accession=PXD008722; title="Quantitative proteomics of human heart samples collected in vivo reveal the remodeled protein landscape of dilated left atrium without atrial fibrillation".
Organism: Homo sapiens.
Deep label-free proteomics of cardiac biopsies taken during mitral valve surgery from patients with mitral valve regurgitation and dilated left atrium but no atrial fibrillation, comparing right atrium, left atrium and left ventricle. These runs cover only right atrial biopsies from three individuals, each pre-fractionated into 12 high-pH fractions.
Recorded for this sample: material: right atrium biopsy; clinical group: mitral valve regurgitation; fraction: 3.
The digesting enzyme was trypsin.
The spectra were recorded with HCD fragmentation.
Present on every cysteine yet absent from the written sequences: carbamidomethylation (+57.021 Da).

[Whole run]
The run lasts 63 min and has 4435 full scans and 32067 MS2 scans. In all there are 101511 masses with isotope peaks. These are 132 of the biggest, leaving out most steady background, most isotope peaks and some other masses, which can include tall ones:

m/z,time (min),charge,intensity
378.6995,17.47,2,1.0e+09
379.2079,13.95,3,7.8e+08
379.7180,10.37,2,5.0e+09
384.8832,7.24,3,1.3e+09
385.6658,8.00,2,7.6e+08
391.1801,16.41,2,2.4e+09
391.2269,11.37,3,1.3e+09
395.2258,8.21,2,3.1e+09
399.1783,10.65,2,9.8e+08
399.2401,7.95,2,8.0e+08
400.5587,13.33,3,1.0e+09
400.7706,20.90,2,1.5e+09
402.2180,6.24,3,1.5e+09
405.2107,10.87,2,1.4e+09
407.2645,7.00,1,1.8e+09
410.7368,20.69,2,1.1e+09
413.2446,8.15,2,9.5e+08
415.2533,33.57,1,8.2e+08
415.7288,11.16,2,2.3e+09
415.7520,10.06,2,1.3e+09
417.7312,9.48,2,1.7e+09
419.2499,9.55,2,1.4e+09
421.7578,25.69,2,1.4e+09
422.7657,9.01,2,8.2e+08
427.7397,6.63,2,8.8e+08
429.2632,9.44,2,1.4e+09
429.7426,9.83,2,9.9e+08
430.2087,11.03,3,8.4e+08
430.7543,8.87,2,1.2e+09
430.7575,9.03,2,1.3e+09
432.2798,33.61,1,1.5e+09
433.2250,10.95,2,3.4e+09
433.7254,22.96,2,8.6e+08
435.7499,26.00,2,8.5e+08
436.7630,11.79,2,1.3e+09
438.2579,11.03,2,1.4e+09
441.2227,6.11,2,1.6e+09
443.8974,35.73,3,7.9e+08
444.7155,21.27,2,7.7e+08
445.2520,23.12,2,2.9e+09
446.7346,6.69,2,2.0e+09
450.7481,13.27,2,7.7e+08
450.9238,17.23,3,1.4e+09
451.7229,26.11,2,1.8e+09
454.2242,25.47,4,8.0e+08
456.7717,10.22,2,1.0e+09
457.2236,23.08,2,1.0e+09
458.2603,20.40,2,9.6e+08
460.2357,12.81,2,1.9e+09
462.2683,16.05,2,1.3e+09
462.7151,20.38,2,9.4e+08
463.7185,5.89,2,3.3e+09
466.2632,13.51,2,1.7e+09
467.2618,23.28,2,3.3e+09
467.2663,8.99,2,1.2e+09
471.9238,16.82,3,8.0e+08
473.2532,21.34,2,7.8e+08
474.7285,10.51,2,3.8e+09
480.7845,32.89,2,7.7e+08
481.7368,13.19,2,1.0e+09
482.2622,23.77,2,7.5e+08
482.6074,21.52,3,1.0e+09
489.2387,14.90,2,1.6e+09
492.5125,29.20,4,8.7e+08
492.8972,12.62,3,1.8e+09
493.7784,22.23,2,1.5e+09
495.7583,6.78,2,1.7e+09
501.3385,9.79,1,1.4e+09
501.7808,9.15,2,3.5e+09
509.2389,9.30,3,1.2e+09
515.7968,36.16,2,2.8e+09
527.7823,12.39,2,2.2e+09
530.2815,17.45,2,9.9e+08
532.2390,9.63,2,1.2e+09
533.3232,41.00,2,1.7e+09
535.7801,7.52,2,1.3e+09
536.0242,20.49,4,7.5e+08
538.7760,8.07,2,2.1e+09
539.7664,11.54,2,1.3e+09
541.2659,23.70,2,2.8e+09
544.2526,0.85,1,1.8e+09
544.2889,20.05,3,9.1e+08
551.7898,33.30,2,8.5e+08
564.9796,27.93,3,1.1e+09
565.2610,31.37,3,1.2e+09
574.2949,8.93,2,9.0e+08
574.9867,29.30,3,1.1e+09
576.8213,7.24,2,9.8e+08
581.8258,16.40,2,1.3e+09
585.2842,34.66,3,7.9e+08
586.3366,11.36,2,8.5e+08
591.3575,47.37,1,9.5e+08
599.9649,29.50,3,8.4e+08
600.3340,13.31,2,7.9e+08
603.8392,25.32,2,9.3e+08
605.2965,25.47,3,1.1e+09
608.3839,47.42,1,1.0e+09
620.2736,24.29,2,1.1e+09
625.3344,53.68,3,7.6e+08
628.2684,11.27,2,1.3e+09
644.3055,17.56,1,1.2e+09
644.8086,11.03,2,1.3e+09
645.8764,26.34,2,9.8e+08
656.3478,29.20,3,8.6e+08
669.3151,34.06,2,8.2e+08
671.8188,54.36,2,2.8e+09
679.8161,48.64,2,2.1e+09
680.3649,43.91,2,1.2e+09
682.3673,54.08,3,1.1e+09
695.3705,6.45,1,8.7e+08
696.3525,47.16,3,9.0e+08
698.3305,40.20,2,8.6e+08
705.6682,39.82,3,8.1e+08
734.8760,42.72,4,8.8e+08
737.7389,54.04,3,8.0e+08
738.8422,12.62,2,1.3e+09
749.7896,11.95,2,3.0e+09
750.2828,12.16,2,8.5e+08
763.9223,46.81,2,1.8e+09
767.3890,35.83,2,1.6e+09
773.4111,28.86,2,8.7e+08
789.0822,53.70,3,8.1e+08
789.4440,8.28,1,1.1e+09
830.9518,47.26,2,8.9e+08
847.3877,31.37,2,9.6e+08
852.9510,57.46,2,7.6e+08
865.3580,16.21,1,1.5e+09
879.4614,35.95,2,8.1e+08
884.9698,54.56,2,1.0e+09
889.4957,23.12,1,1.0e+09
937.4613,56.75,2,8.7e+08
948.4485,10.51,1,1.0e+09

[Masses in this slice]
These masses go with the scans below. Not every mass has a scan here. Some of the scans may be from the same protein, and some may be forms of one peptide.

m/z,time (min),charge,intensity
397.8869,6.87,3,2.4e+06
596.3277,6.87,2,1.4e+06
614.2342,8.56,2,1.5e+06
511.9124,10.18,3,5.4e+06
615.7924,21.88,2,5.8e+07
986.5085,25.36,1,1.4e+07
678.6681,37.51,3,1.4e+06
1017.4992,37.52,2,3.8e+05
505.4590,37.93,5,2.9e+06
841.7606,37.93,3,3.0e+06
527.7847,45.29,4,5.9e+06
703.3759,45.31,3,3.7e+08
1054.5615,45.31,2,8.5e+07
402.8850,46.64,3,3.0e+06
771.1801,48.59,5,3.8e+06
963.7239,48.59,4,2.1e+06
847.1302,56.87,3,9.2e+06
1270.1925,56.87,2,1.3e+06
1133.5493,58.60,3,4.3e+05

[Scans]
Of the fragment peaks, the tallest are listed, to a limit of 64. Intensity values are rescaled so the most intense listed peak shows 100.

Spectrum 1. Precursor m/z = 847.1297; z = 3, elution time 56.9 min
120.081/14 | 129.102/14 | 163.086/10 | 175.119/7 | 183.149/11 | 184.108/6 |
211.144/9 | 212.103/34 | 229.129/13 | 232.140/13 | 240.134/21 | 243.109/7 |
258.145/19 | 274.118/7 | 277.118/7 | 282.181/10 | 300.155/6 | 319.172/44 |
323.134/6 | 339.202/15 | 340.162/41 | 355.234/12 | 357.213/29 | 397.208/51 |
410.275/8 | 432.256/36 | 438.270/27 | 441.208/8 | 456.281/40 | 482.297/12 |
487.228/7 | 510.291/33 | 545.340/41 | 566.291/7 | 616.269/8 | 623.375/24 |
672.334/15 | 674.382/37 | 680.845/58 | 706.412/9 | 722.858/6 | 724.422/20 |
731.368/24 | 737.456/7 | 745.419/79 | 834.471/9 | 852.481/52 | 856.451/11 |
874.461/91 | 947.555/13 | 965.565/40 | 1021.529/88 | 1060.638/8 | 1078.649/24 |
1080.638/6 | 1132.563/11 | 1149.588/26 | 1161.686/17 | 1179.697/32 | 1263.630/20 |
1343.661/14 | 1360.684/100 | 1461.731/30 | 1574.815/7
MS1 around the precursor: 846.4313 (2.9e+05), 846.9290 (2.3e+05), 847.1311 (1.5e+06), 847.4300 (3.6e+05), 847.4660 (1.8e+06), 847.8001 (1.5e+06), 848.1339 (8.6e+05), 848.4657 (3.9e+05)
First choice: EKVVPLADIITPNQFEAELLSGR - 99%
Protein: Pyridoxal kinase (PDXK, O00764)
Peak identities: immonium F = 120.081, y1 = 175.119, internal PL-CO = 183.149, internal PN-CO = 184.108, internal PL = 211.144, internal PN = 212.103, y2 = 232.140, b2-H2O = 240.134, internal NQ = 243.109, b2 = 258.145, internal FE = 277.118, internal PLA = 282.181, internal LAD = 300.155, y3 = 319.172, b3-H2O = 339.202, internal PNQ = 340.162, b3 = 357.213, internal PLAD = 397.208, y4 = 432.256, b4-H2O = 438.270, internal TPNQ = 441.208, b4 = 456.281, internal PNQF = 487.228, internal PLADI = 510.291, y5 = 545.340, y10-H2O++ = 566.291, internal PNQFE = 616.269, internal PLADII = 623.375, y12-NH3++ = 672.334, y6 = 674.382, y12++ = 680.845, y13-NH3++ = 722.858, y13++ = 731.368, b7 = 737.456, y7 = 745.419, b8-H2O = 834.471, b8 = 852.481, y8-H2O = 856.451, y8 = 874.461, b9-H2O = 947.555, b9 = 965.565, y9 = 1021.529, b10-H2O = 1060.638, b10 = 1078.649, y10-NH3 = 1132.563, y10 = 1149.588, b11-H2O = 1161.686, b11 = 1179.697, y11 = 1263.630, y12-NH3 = 1343.661, y12 = 1360.684, y13 = 1461.731, y14 = 1574.815

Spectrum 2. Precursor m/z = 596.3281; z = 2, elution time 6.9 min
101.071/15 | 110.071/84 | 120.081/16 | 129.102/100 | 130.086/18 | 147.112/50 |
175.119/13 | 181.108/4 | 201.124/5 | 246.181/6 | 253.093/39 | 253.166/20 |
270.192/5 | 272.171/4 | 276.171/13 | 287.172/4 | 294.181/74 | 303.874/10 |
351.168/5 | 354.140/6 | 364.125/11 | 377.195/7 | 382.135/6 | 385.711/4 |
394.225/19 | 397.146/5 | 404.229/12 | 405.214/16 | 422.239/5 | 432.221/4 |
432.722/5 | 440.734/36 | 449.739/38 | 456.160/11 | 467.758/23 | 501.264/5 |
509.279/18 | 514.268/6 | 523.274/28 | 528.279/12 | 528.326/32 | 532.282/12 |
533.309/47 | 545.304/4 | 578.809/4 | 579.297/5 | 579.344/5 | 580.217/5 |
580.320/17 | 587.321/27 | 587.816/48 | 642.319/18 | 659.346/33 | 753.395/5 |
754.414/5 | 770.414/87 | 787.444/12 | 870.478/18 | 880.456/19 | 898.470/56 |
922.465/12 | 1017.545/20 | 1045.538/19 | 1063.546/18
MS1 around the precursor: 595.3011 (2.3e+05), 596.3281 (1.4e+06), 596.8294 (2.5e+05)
First choice: LREENKQFK - 99%
Protein: Vesicle-associated membrane protein-associated protein B/C (VAPB, O95292)
Peak identities: immonium Q = 101.071, immonium F = 120.081, y1-H2O = 129.102, y1-NH3 = 130.086, y1 = 147.112, b2-NH3 = 253.166, b2 = 270.192, y2-H2O = 276.171, y2 = 294.181, b6-NH3++ = 377.195, b6++ = 385.711, y3-H2O = 404.229, y3-NH3 = 405.214, y3 = 422.239, b7-H2O++ = 440.734, b7++ = 449.739, b8-H2O++ = 514.268, b8++ = 523.274, b4 = 528.279, y4-NH3 = 533.309, p-H2O++ = 587.321, p-NH3++ = 587.816, b5 = 642.319, b6-NH3 = 753.395, b6 = 770.414, a7 = 870.478, b7-H2O = 880.456, b7 = 898.470, y7 = 922.465, a8 = 1017.545, b8 = 1045.538

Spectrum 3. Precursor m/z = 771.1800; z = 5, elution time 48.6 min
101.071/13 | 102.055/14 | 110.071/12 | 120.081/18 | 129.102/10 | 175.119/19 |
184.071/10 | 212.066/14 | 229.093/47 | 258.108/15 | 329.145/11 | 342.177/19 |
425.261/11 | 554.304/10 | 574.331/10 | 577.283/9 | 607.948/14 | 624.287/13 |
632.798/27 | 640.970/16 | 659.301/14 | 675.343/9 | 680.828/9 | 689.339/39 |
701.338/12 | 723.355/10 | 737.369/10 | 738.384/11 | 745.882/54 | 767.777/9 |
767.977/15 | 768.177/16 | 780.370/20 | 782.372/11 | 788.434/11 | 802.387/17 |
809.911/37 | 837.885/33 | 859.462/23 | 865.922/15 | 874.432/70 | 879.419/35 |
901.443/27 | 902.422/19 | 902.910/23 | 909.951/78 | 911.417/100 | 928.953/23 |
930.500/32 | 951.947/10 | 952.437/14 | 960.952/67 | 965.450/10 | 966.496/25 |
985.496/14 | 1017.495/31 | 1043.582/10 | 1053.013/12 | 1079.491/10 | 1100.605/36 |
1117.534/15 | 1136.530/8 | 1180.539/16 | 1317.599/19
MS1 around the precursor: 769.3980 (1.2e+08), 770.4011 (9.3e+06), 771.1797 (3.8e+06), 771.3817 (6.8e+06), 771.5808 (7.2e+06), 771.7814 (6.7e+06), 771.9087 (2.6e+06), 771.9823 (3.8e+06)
First choice: NNIDKLEGDHQLIQEALVFDNKHTNYTM(ox)EHIR - 99%
Protein: Alpha-actinin-2 (ACTN2, P35609)
Peak identities: immonium Q = 101.071, immonium E = 102.055, immonium H = 110.071, immonium F = 120.081, y1 = 175.119, b2-NH3 = 212.066, b2 = 229.093, internal QE = 258.108, internal QEA = 329.145, b3 = 342.177, y3 = 425.261, y4 = 554.304, y14+++ = 607.948, b11-NH3++ = 624.287, b11++ = 632.798, y15+++ = 640.970, y10++ = 659.301, b12-NH3++ = 680.828, b12++ = 689.339, y5 = 701.338, y11++ = 723.355, b13-NH3++ = 737.369, y6-CH4SO = 738.384, b13++ = 745.882, p-NH3^5 = 767.777, p-NH3^5 13C = 767.977, p-NH3^5 13C2 = 768.177, y12++ = 780.370, y6 = 802.387, b14++ = 809.911, y13++ = 837.885, b15-NH3++ = 865.922, b15++ = 874.432, y14-CH4SO++ = 879.419, b16-NH3++ = 901.443, y14-H2O++ = 902.422, y14-NH3++ = 902.910, b16++ = 909.951, y14++ = 911.417, y15-CH4SO++ = 928.953, y15-H2O++ = 951.947, y15-NH3++ = 952.437, y15++ = 960.952, y7 = 965.450, b17++ = 966.496, y16-CH4SO++ = 985.496, y16++ = 1017.495, y17++ = 1053.013, y8 = 1079.491, y18++ = 1117.534, b10 = 1136.530, y9 = 1180.539, y10 = 1317.599
Another precursor seems to contribute: EVDVGLAADVGTLQR (2+, m/z 771.91): y5 = 574.331, y8 = 859.462, y9 = 930.500, y10 = 1043.582, y11 = 1100.605

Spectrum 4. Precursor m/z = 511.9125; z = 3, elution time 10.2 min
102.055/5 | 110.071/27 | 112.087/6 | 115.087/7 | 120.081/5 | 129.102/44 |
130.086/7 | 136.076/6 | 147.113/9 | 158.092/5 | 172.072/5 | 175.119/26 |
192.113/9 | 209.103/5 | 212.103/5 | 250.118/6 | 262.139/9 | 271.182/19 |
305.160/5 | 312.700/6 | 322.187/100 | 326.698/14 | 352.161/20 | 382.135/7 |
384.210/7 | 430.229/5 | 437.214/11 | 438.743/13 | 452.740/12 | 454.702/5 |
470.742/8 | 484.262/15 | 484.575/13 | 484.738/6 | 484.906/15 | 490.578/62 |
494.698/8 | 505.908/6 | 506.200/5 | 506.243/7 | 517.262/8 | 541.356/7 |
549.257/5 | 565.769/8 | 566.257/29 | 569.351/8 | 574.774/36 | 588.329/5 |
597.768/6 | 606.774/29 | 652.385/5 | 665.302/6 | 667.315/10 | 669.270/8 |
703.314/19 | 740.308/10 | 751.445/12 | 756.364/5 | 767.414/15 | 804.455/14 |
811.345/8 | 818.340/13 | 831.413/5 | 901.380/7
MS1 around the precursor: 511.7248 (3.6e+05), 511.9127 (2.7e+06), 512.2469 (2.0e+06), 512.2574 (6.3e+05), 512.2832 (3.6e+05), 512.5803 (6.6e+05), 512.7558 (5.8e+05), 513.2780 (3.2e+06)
First choice: RKNGLM(ox)DHEDFR - 99%
Protein: Alpha-actinin-2 (ACTN2, P35609)
Peak identities: immonium E = 102.055, immonium H = 110.071, immonium R-NH3 = 112.087, immonium F = 120.081, y1-NH3 = 158.092, y1 = 175.119, y2-NH3 = 305.160, y2 = 322.187, y5++ = 352.161, internal DHE = 382.135, y3 = 437.214, b8++ = 484.738, p-CH4SO+++ = 490.578, p-H2O+++ = 505.908, p-H2O+++ 13C = 506.243, a5 = 541.356, b9++ = 549.257, y4 = 566.257, b5 = 569.351, b10-H2O++ = 597.768, b10++ = 606.774, b6-CH4SO = 652.385, y5 = 703.314, b7-CH4SO = 767.414, y6 = 818.340, b7 = 831.413, y7-CH4SO = 901.380

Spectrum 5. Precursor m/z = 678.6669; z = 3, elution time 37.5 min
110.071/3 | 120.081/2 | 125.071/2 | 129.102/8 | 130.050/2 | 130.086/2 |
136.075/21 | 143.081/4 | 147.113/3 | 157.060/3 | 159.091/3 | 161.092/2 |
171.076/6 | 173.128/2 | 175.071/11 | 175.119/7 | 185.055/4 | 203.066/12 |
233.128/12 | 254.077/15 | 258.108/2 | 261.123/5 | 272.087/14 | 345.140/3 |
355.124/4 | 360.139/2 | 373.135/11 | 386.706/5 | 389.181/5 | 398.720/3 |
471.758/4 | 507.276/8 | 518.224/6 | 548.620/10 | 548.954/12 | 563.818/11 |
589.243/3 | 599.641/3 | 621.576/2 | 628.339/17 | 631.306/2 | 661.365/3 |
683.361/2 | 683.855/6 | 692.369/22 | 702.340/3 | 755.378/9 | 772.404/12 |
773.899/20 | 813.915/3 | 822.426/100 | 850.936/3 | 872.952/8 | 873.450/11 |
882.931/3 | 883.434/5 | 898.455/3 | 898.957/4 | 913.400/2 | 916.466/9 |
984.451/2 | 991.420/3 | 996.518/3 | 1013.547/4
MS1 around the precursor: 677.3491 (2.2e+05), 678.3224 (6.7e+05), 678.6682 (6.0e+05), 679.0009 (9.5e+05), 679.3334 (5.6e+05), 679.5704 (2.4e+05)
First choice: DSSTPYQEIAAVPSAGRER - 99%
Protein: Transforming acidic coiled-coil-containing protein 2 (TACC2, O95359)
Peak identities: immonium Y = 136.075, internal AA = 143.081, a2 = 175.071, y1 = 175.119, b2-H2O = 185.055, b2 = 203.066, internal PY-CO = 233.128, internal QE = 258.108, internal PY = 261.123, b3-H2O = 272.087, b4-H2O = 373.135, y7++ = 386.706, internal PYQ = 389.181, y9++ = 471.758, y10++ = 507.276, internal PYQE = 518.224, y11++ = 563.818, y12++ = 628.339, internal PYQEI = 631.306, y13-H2O++ = 683.361, y13-NH3++ = 683.855, y13++ = 692.369, internal PYQEIA = 702.340, y7-NH3 = 755.378, y7 = 772.404, y14++ = 773.899, y15-NH3++ = 813.915, y15++ = 822.426, y16++ = 872.952, y16++ 13C = 873.450, y17++ = 916.466, y10-NH3 = 996.518, y10 = 1013.547

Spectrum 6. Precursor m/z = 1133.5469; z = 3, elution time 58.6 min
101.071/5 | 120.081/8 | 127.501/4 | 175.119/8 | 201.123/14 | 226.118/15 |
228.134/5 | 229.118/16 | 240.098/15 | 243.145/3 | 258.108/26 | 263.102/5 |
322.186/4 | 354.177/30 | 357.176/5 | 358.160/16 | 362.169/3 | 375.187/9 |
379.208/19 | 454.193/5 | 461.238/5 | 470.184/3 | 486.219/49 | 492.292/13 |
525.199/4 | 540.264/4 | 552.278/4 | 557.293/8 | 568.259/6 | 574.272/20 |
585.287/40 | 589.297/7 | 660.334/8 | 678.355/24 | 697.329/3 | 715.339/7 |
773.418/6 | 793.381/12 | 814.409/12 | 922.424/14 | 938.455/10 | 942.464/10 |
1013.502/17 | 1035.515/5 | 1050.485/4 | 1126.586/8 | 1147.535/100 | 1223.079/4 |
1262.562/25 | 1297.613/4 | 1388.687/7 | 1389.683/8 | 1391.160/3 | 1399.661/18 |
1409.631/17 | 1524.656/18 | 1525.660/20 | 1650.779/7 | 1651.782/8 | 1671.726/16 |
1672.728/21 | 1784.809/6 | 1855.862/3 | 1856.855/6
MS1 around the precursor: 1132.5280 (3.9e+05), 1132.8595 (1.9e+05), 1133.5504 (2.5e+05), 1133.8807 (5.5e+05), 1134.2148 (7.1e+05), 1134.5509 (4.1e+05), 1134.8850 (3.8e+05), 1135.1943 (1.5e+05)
First choice: none found

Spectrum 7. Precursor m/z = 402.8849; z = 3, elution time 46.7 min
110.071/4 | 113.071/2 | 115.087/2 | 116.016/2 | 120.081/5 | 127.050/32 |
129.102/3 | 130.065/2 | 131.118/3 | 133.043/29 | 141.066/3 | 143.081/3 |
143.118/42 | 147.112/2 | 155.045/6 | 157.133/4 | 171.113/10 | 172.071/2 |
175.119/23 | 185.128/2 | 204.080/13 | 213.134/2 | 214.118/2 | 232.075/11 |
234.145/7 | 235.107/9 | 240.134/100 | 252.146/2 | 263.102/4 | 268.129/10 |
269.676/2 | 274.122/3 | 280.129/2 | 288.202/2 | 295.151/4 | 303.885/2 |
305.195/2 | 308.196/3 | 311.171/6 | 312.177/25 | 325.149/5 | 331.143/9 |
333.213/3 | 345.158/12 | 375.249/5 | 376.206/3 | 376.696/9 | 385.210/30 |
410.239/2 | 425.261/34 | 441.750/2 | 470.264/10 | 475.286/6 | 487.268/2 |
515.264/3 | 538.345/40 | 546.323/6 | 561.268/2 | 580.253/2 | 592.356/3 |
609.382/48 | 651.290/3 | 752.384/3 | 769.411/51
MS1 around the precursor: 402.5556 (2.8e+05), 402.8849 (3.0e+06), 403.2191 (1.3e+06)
First choice: D(-h2o)GLGLCALIHR - 85%; alternatively anything else - 15%
Protein: Alpha-actinin-2 (ACTN2, P35609)
Peak identities: immonium H = 110.071, a2 = 127.050, immonium C(cam) = 133.043, internal GL-CO = 143.118, b2 = 155.045, internal AL-CO = 157.133, internal GL = 171.113, y1 = 175.119, internal AL = 185.128, internal CA-CO = 204.080, y3++ = 213.134, internal CA = 232.075, a3 = 240.134, b3 = 268.129, y4++ = 269.676, internal LC = 274.122, y2-NH3 = 295.151, y5++ = 305.195, y2 = 312.177, b4 = 325.149, internal GLC = 331.143, internal LCA = 345.158, y6-NH3++ = 376.696, y6++ = 385.210, y3 = 425.261, y7++ = 441.750, y8++ = 470.264, y4 = 538.345, b6-H2O = 580.253, y5-NH3 = 592.356, y5 = 609.382, b7-H2O = 651.290, y6-NH3 = 752.384, y6 = 769.411

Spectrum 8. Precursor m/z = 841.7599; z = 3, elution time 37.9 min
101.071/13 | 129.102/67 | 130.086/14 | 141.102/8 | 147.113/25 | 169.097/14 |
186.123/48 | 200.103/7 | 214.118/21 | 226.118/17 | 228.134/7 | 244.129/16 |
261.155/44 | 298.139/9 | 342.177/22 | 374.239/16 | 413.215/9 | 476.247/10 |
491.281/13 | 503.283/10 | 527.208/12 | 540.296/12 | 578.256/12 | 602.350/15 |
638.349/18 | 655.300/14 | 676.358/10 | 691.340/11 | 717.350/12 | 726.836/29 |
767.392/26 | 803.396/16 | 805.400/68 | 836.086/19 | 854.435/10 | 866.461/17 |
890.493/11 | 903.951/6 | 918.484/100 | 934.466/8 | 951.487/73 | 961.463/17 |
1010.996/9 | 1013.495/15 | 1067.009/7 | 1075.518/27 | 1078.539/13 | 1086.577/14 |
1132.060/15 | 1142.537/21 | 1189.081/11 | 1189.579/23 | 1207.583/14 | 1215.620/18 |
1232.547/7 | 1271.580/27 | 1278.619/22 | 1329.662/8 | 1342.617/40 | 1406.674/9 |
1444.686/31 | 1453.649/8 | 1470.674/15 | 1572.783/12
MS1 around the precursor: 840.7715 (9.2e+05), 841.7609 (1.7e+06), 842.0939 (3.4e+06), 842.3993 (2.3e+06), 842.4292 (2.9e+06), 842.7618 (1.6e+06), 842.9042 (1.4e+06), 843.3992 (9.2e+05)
First choice: LRCVFELPAENDKPHDVEINK - 99%
Protein: Vesicle-associated membrane protein-associated protein B/C (VAPB, O95292)
Peak identities: y1-H2O = 129.102, y1-NH3 = 130.086, internal PA-CO = 141.102, y1 = 147.113, internal PA = 169.097, internal IN = 228.134, y2-NH3 = 244.129, y2 = 261.155, internal PAE = 298.139, y3 = 374.239, y8++ = 476.247, y4 = 503.283, internal PAEND = 527.208, y9++ = 540.296, internal PHDVE = 578.256, y5 = 602.350, internal PAENDK = 655.300, b5 = 676.358, internal PHDVEI = 691.340, y14++ = 803.396, b6 = 805.400, p-NH3+++ = 836.086, y7 = 854.435, a7 = 890.493, b15++ = 903.951, b7 = 918.484, y8-NH3 = 934.466, y8 = 951.487, b16++ = 961.463, b17++ = 1010.996, b18-NH3++ = 1067.009, b18++ = 1075.518, b9 = 1086.577, b19++ = 1132.060, b20++ = 1189.081, b20++ 13C = 1189.579, b10 = 1215.620, b11 = 1329.662, b12 = 1444.686, b13 = 1572.783
Another precursor seems to contribute: NVQAEEM(ox)VEFSSGLK (2+, m/z 842.40): b2 = 214.118, b3 = 342.177, b4 = 413.215, y5 = 491.281, y6 = 638.349, y7 = 767.392, y8 = 866.461, y9 = 1013.495, y10 = 1142.537, y11 = 1271.580, y12 = 1342.617, y13 = 1470.674

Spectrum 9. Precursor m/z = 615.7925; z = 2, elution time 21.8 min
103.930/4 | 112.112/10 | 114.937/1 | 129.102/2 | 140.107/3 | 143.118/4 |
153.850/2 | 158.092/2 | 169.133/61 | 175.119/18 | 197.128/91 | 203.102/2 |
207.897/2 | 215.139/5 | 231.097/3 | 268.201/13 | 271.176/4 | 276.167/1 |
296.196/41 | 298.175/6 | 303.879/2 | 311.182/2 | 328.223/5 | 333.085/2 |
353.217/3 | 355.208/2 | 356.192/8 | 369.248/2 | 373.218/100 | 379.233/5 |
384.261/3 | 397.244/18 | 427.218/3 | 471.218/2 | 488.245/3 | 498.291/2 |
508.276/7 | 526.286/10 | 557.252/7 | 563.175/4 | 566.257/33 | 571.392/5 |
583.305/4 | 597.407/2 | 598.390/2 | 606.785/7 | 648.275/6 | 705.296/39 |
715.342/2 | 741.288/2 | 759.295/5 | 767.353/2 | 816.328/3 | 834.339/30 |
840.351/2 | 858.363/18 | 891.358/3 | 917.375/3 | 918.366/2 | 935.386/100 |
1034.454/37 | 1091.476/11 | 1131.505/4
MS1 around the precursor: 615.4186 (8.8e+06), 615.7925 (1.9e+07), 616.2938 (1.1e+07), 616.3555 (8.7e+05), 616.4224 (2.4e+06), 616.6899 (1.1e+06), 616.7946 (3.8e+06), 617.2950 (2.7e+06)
First choice: IT(-h2o)ISEGSCPER - 65%; alternatively ITIS(-h2o)EGSCPER - 20%
The site of the modification is ambiguous.
Protein: Poly(rC)-binding protein 4 (PCBP4, P57723)
Peak identities (best match): y1-NH3 = 158.092, a2 = 169.133, y1 = 175.119, b2 = 197.128, a4 = 369.248, b4-H2O = 379.233, b4 = 397.244, a5 = 498.291, b5-H2O = 508.276, b5 = 526.286, b6 = 583.305, p-H2O++ = 606.785, y5 = 648.275, y6 = 705.296, y7-H2O = 816.328, y7 = 834.339, y9 = 1034.454

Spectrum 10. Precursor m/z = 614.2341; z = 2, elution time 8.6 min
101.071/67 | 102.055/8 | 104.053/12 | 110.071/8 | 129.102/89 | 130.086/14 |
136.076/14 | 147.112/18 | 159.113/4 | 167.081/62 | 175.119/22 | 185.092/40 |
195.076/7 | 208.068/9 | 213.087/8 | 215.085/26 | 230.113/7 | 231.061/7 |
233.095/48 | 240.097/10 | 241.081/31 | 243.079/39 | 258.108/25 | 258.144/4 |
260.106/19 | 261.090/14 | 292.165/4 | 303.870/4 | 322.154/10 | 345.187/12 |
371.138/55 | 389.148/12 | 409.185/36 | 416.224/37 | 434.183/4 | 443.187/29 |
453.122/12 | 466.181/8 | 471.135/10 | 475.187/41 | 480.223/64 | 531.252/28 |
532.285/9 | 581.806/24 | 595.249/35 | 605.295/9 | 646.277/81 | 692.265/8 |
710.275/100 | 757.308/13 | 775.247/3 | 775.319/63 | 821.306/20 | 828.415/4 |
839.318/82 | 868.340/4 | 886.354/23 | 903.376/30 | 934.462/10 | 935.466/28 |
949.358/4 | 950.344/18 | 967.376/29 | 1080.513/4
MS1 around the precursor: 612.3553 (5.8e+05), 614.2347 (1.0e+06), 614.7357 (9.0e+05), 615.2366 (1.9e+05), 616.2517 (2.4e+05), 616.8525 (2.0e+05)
First choice: EMQEN(deam)DASM(ox)R - 99%
Protein: Cytochrome b-c1 complex subunit 1, mitochondrial (UQCRC1, P31930)
Peak identities: immonium Q = 101.071, a1 = 102.055, immonium M = 104.053, y1 = 175.119, internal QE-CO = 230.113, internal N(deam)D = 231.061, a2 = 233.095, internal QE-H2O = 240.097, b2-H2O = 243.079, internal QE = 258.108, internal MQ = 260.106, b2 = 261.090, y2 = 322.154, y3-CH4SO = 345.187, b3-H2O = 371.138, b3 = 389.148, y3 = 409.185, y4-CH4SO = 416.224, y8-H2O++ = 475.187, y4 = 480.223, y5-CH4SO = 531.252, y5 = 595.249, y6-CH4SO = 646.277, y6-H2O = 692.265, y6 = 710.275, y7-CH4SO = 775.319, y7-H2O = 821.306, y7 = 839.318, y8-CH4SO = 903.376, y8-H2O = 949.358, y8-NH3 = 950.344, y8 = 967.376

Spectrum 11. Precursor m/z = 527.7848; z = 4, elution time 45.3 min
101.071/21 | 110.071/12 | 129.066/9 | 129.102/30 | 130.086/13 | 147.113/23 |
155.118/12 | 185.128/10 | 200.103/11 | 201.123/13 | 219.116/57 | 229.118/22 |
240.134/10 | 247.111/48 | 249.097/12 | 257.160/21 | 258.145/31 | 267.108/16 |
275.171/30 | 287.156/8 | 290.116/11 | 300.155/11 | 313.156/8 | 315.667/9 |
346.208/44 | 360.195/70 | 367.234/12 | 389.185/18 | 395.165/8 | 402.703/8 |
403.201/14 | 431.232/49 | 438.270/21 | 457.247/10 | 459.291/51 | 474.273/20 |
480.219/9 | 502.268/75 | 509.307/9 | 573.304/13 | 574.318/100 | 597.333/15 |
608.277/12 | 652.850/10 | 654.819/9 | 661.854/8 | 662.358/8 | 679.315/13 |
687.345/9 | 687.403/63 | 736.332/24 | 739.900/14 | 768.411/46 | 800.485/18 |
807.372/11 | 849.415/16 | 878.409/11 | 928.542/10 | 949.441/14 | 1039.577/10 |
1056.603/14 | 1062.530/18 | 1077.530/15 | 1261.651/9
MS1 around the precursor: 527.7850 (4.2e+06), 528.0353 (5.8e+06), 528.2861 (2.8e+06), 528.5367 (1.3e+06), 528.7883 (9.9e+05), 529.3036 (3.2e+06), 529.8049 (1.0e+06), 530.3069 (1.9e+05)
First choice: M(ox)VLAAAGGVEHQQLLDLAQK - 99%
Protein: Cytochrome b-c1 complex subunit 1, mitochondrial (UQCRC1, P31930)
Peak identities: immonium Q = 101.071, immonium H = 110.071, internal AG = 129.066, y1-H2O = 129.102, y1-NH3 = 130.086, y1 = 147.113, internal LA = 185.128, internal AQ = 200.103, internal VE-CO = 201.123, a2 = 219.116, internal VE = 229.118, b2 = 247.111, internal EH-H2O = 249.097, y2-H2O = 257.160, y2-NH3 = 258.145, internal EH = 267.108, y2 = 275.171, internal DLA = 300.155, y3 = 346.208, b3 = 360.195, b4-CH4SO = 367.234, internal EHQ = 395.165, b4 = 431.232, b5-CH4SO = 438.270, y4 = 459.291, a5 = 474.273, b5 = 502.268, b6-CH4SO = 509.307, b6 = 573.304, y5 = 574.318, y10++ = 597.333, y11-H2O++ = 652.850, b13++ = 654.819, y11++ = 661.854, y11++ 13C = 662.358, b8 = 687.345, y6 = 687.403, y13++ = 739.900, y14++ = 768.411, y7 = 800.485, y8 = 928.542, y9-NH3 = 1039.577, y9 = 1056.603

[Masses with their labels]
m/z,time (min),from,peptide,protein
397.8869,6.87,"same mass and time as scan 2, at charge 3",LREENKQFK,VAPB
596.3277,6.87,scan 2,LREENKQFK,VAPB
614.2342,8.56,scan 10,EMQEN(deam)DASM(ox)R,UQCRC1
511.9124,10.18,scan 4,RKNGLM(ox)DHEDFR,ACTN2
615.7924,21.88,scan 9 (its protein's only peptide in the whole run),IT(-h2o)ISEGSCPER (site uncertain),PCBP4 (rests on one peptide)
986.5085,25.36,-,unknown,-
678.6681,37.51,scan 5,DSSTPYQEIAAVPSAGRER,TACC2
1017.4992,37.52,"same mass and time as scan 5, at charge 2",DSSTPYQEIAAVPSAGRER,TACC2
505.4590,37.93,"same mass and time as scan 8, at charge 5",LRCVFELPAENDKPHDVEINK,VAPB
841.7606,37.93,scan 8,LRCVFELPAENDKPHDVEINK,VAPB
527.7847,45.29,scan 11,M(ox)VLAAAGGVEHQQLLDLAQK,UQCRC1
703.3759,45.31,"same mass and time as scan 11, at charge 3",M(ox)VLAAAGGVEHQQLLDLAQK,UQCRC1
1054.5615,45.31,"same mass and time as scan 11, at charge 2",M(ox)VLAAAGGVEHQQLLDLAQK,UQCRC1
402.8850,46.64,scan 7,D(-h2o)GLGLCALIHR,ACTN2
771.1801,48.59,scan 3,NNIDKLEGDHQLIQEALVFDNKHTNYTM(ox)EHIR,ACTN2
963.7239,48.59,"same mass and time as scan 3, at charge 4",NNIDKLEGDHQLIQEALVFDNKHTNYTM(ox)EHIR,ACTN2
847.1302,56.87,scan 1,EKVVPLADIITPNQFEAELLSGR,PDXK
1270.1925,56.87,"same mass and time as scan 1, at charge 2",EKVVPLADIITPNQFEAELLSGR,PDXK
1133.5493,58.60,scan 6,unknown,-

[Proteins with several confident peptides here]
- Scans 2 and 8: 2 peptides of Vesicle-associated membrane protein-associated protein B/C (VAPB, O95292). These scans cover residues 119-139 and 183-191 of its 243 residues.
- Scans 3, 4 and 7: 3 peptides of Alpha-actinin-2 (ACTN2, P35609). These scans cover residues 182-192, 690-721 and 768-779 of its 894 residues.
- Scans 10 and 11: 2 peptides of Cytochrome b-c1 complex subunit 1, mitochondrial (UQCRC1, P31930). These scans cover residues 171-180 and 229-248 of its 480 residues.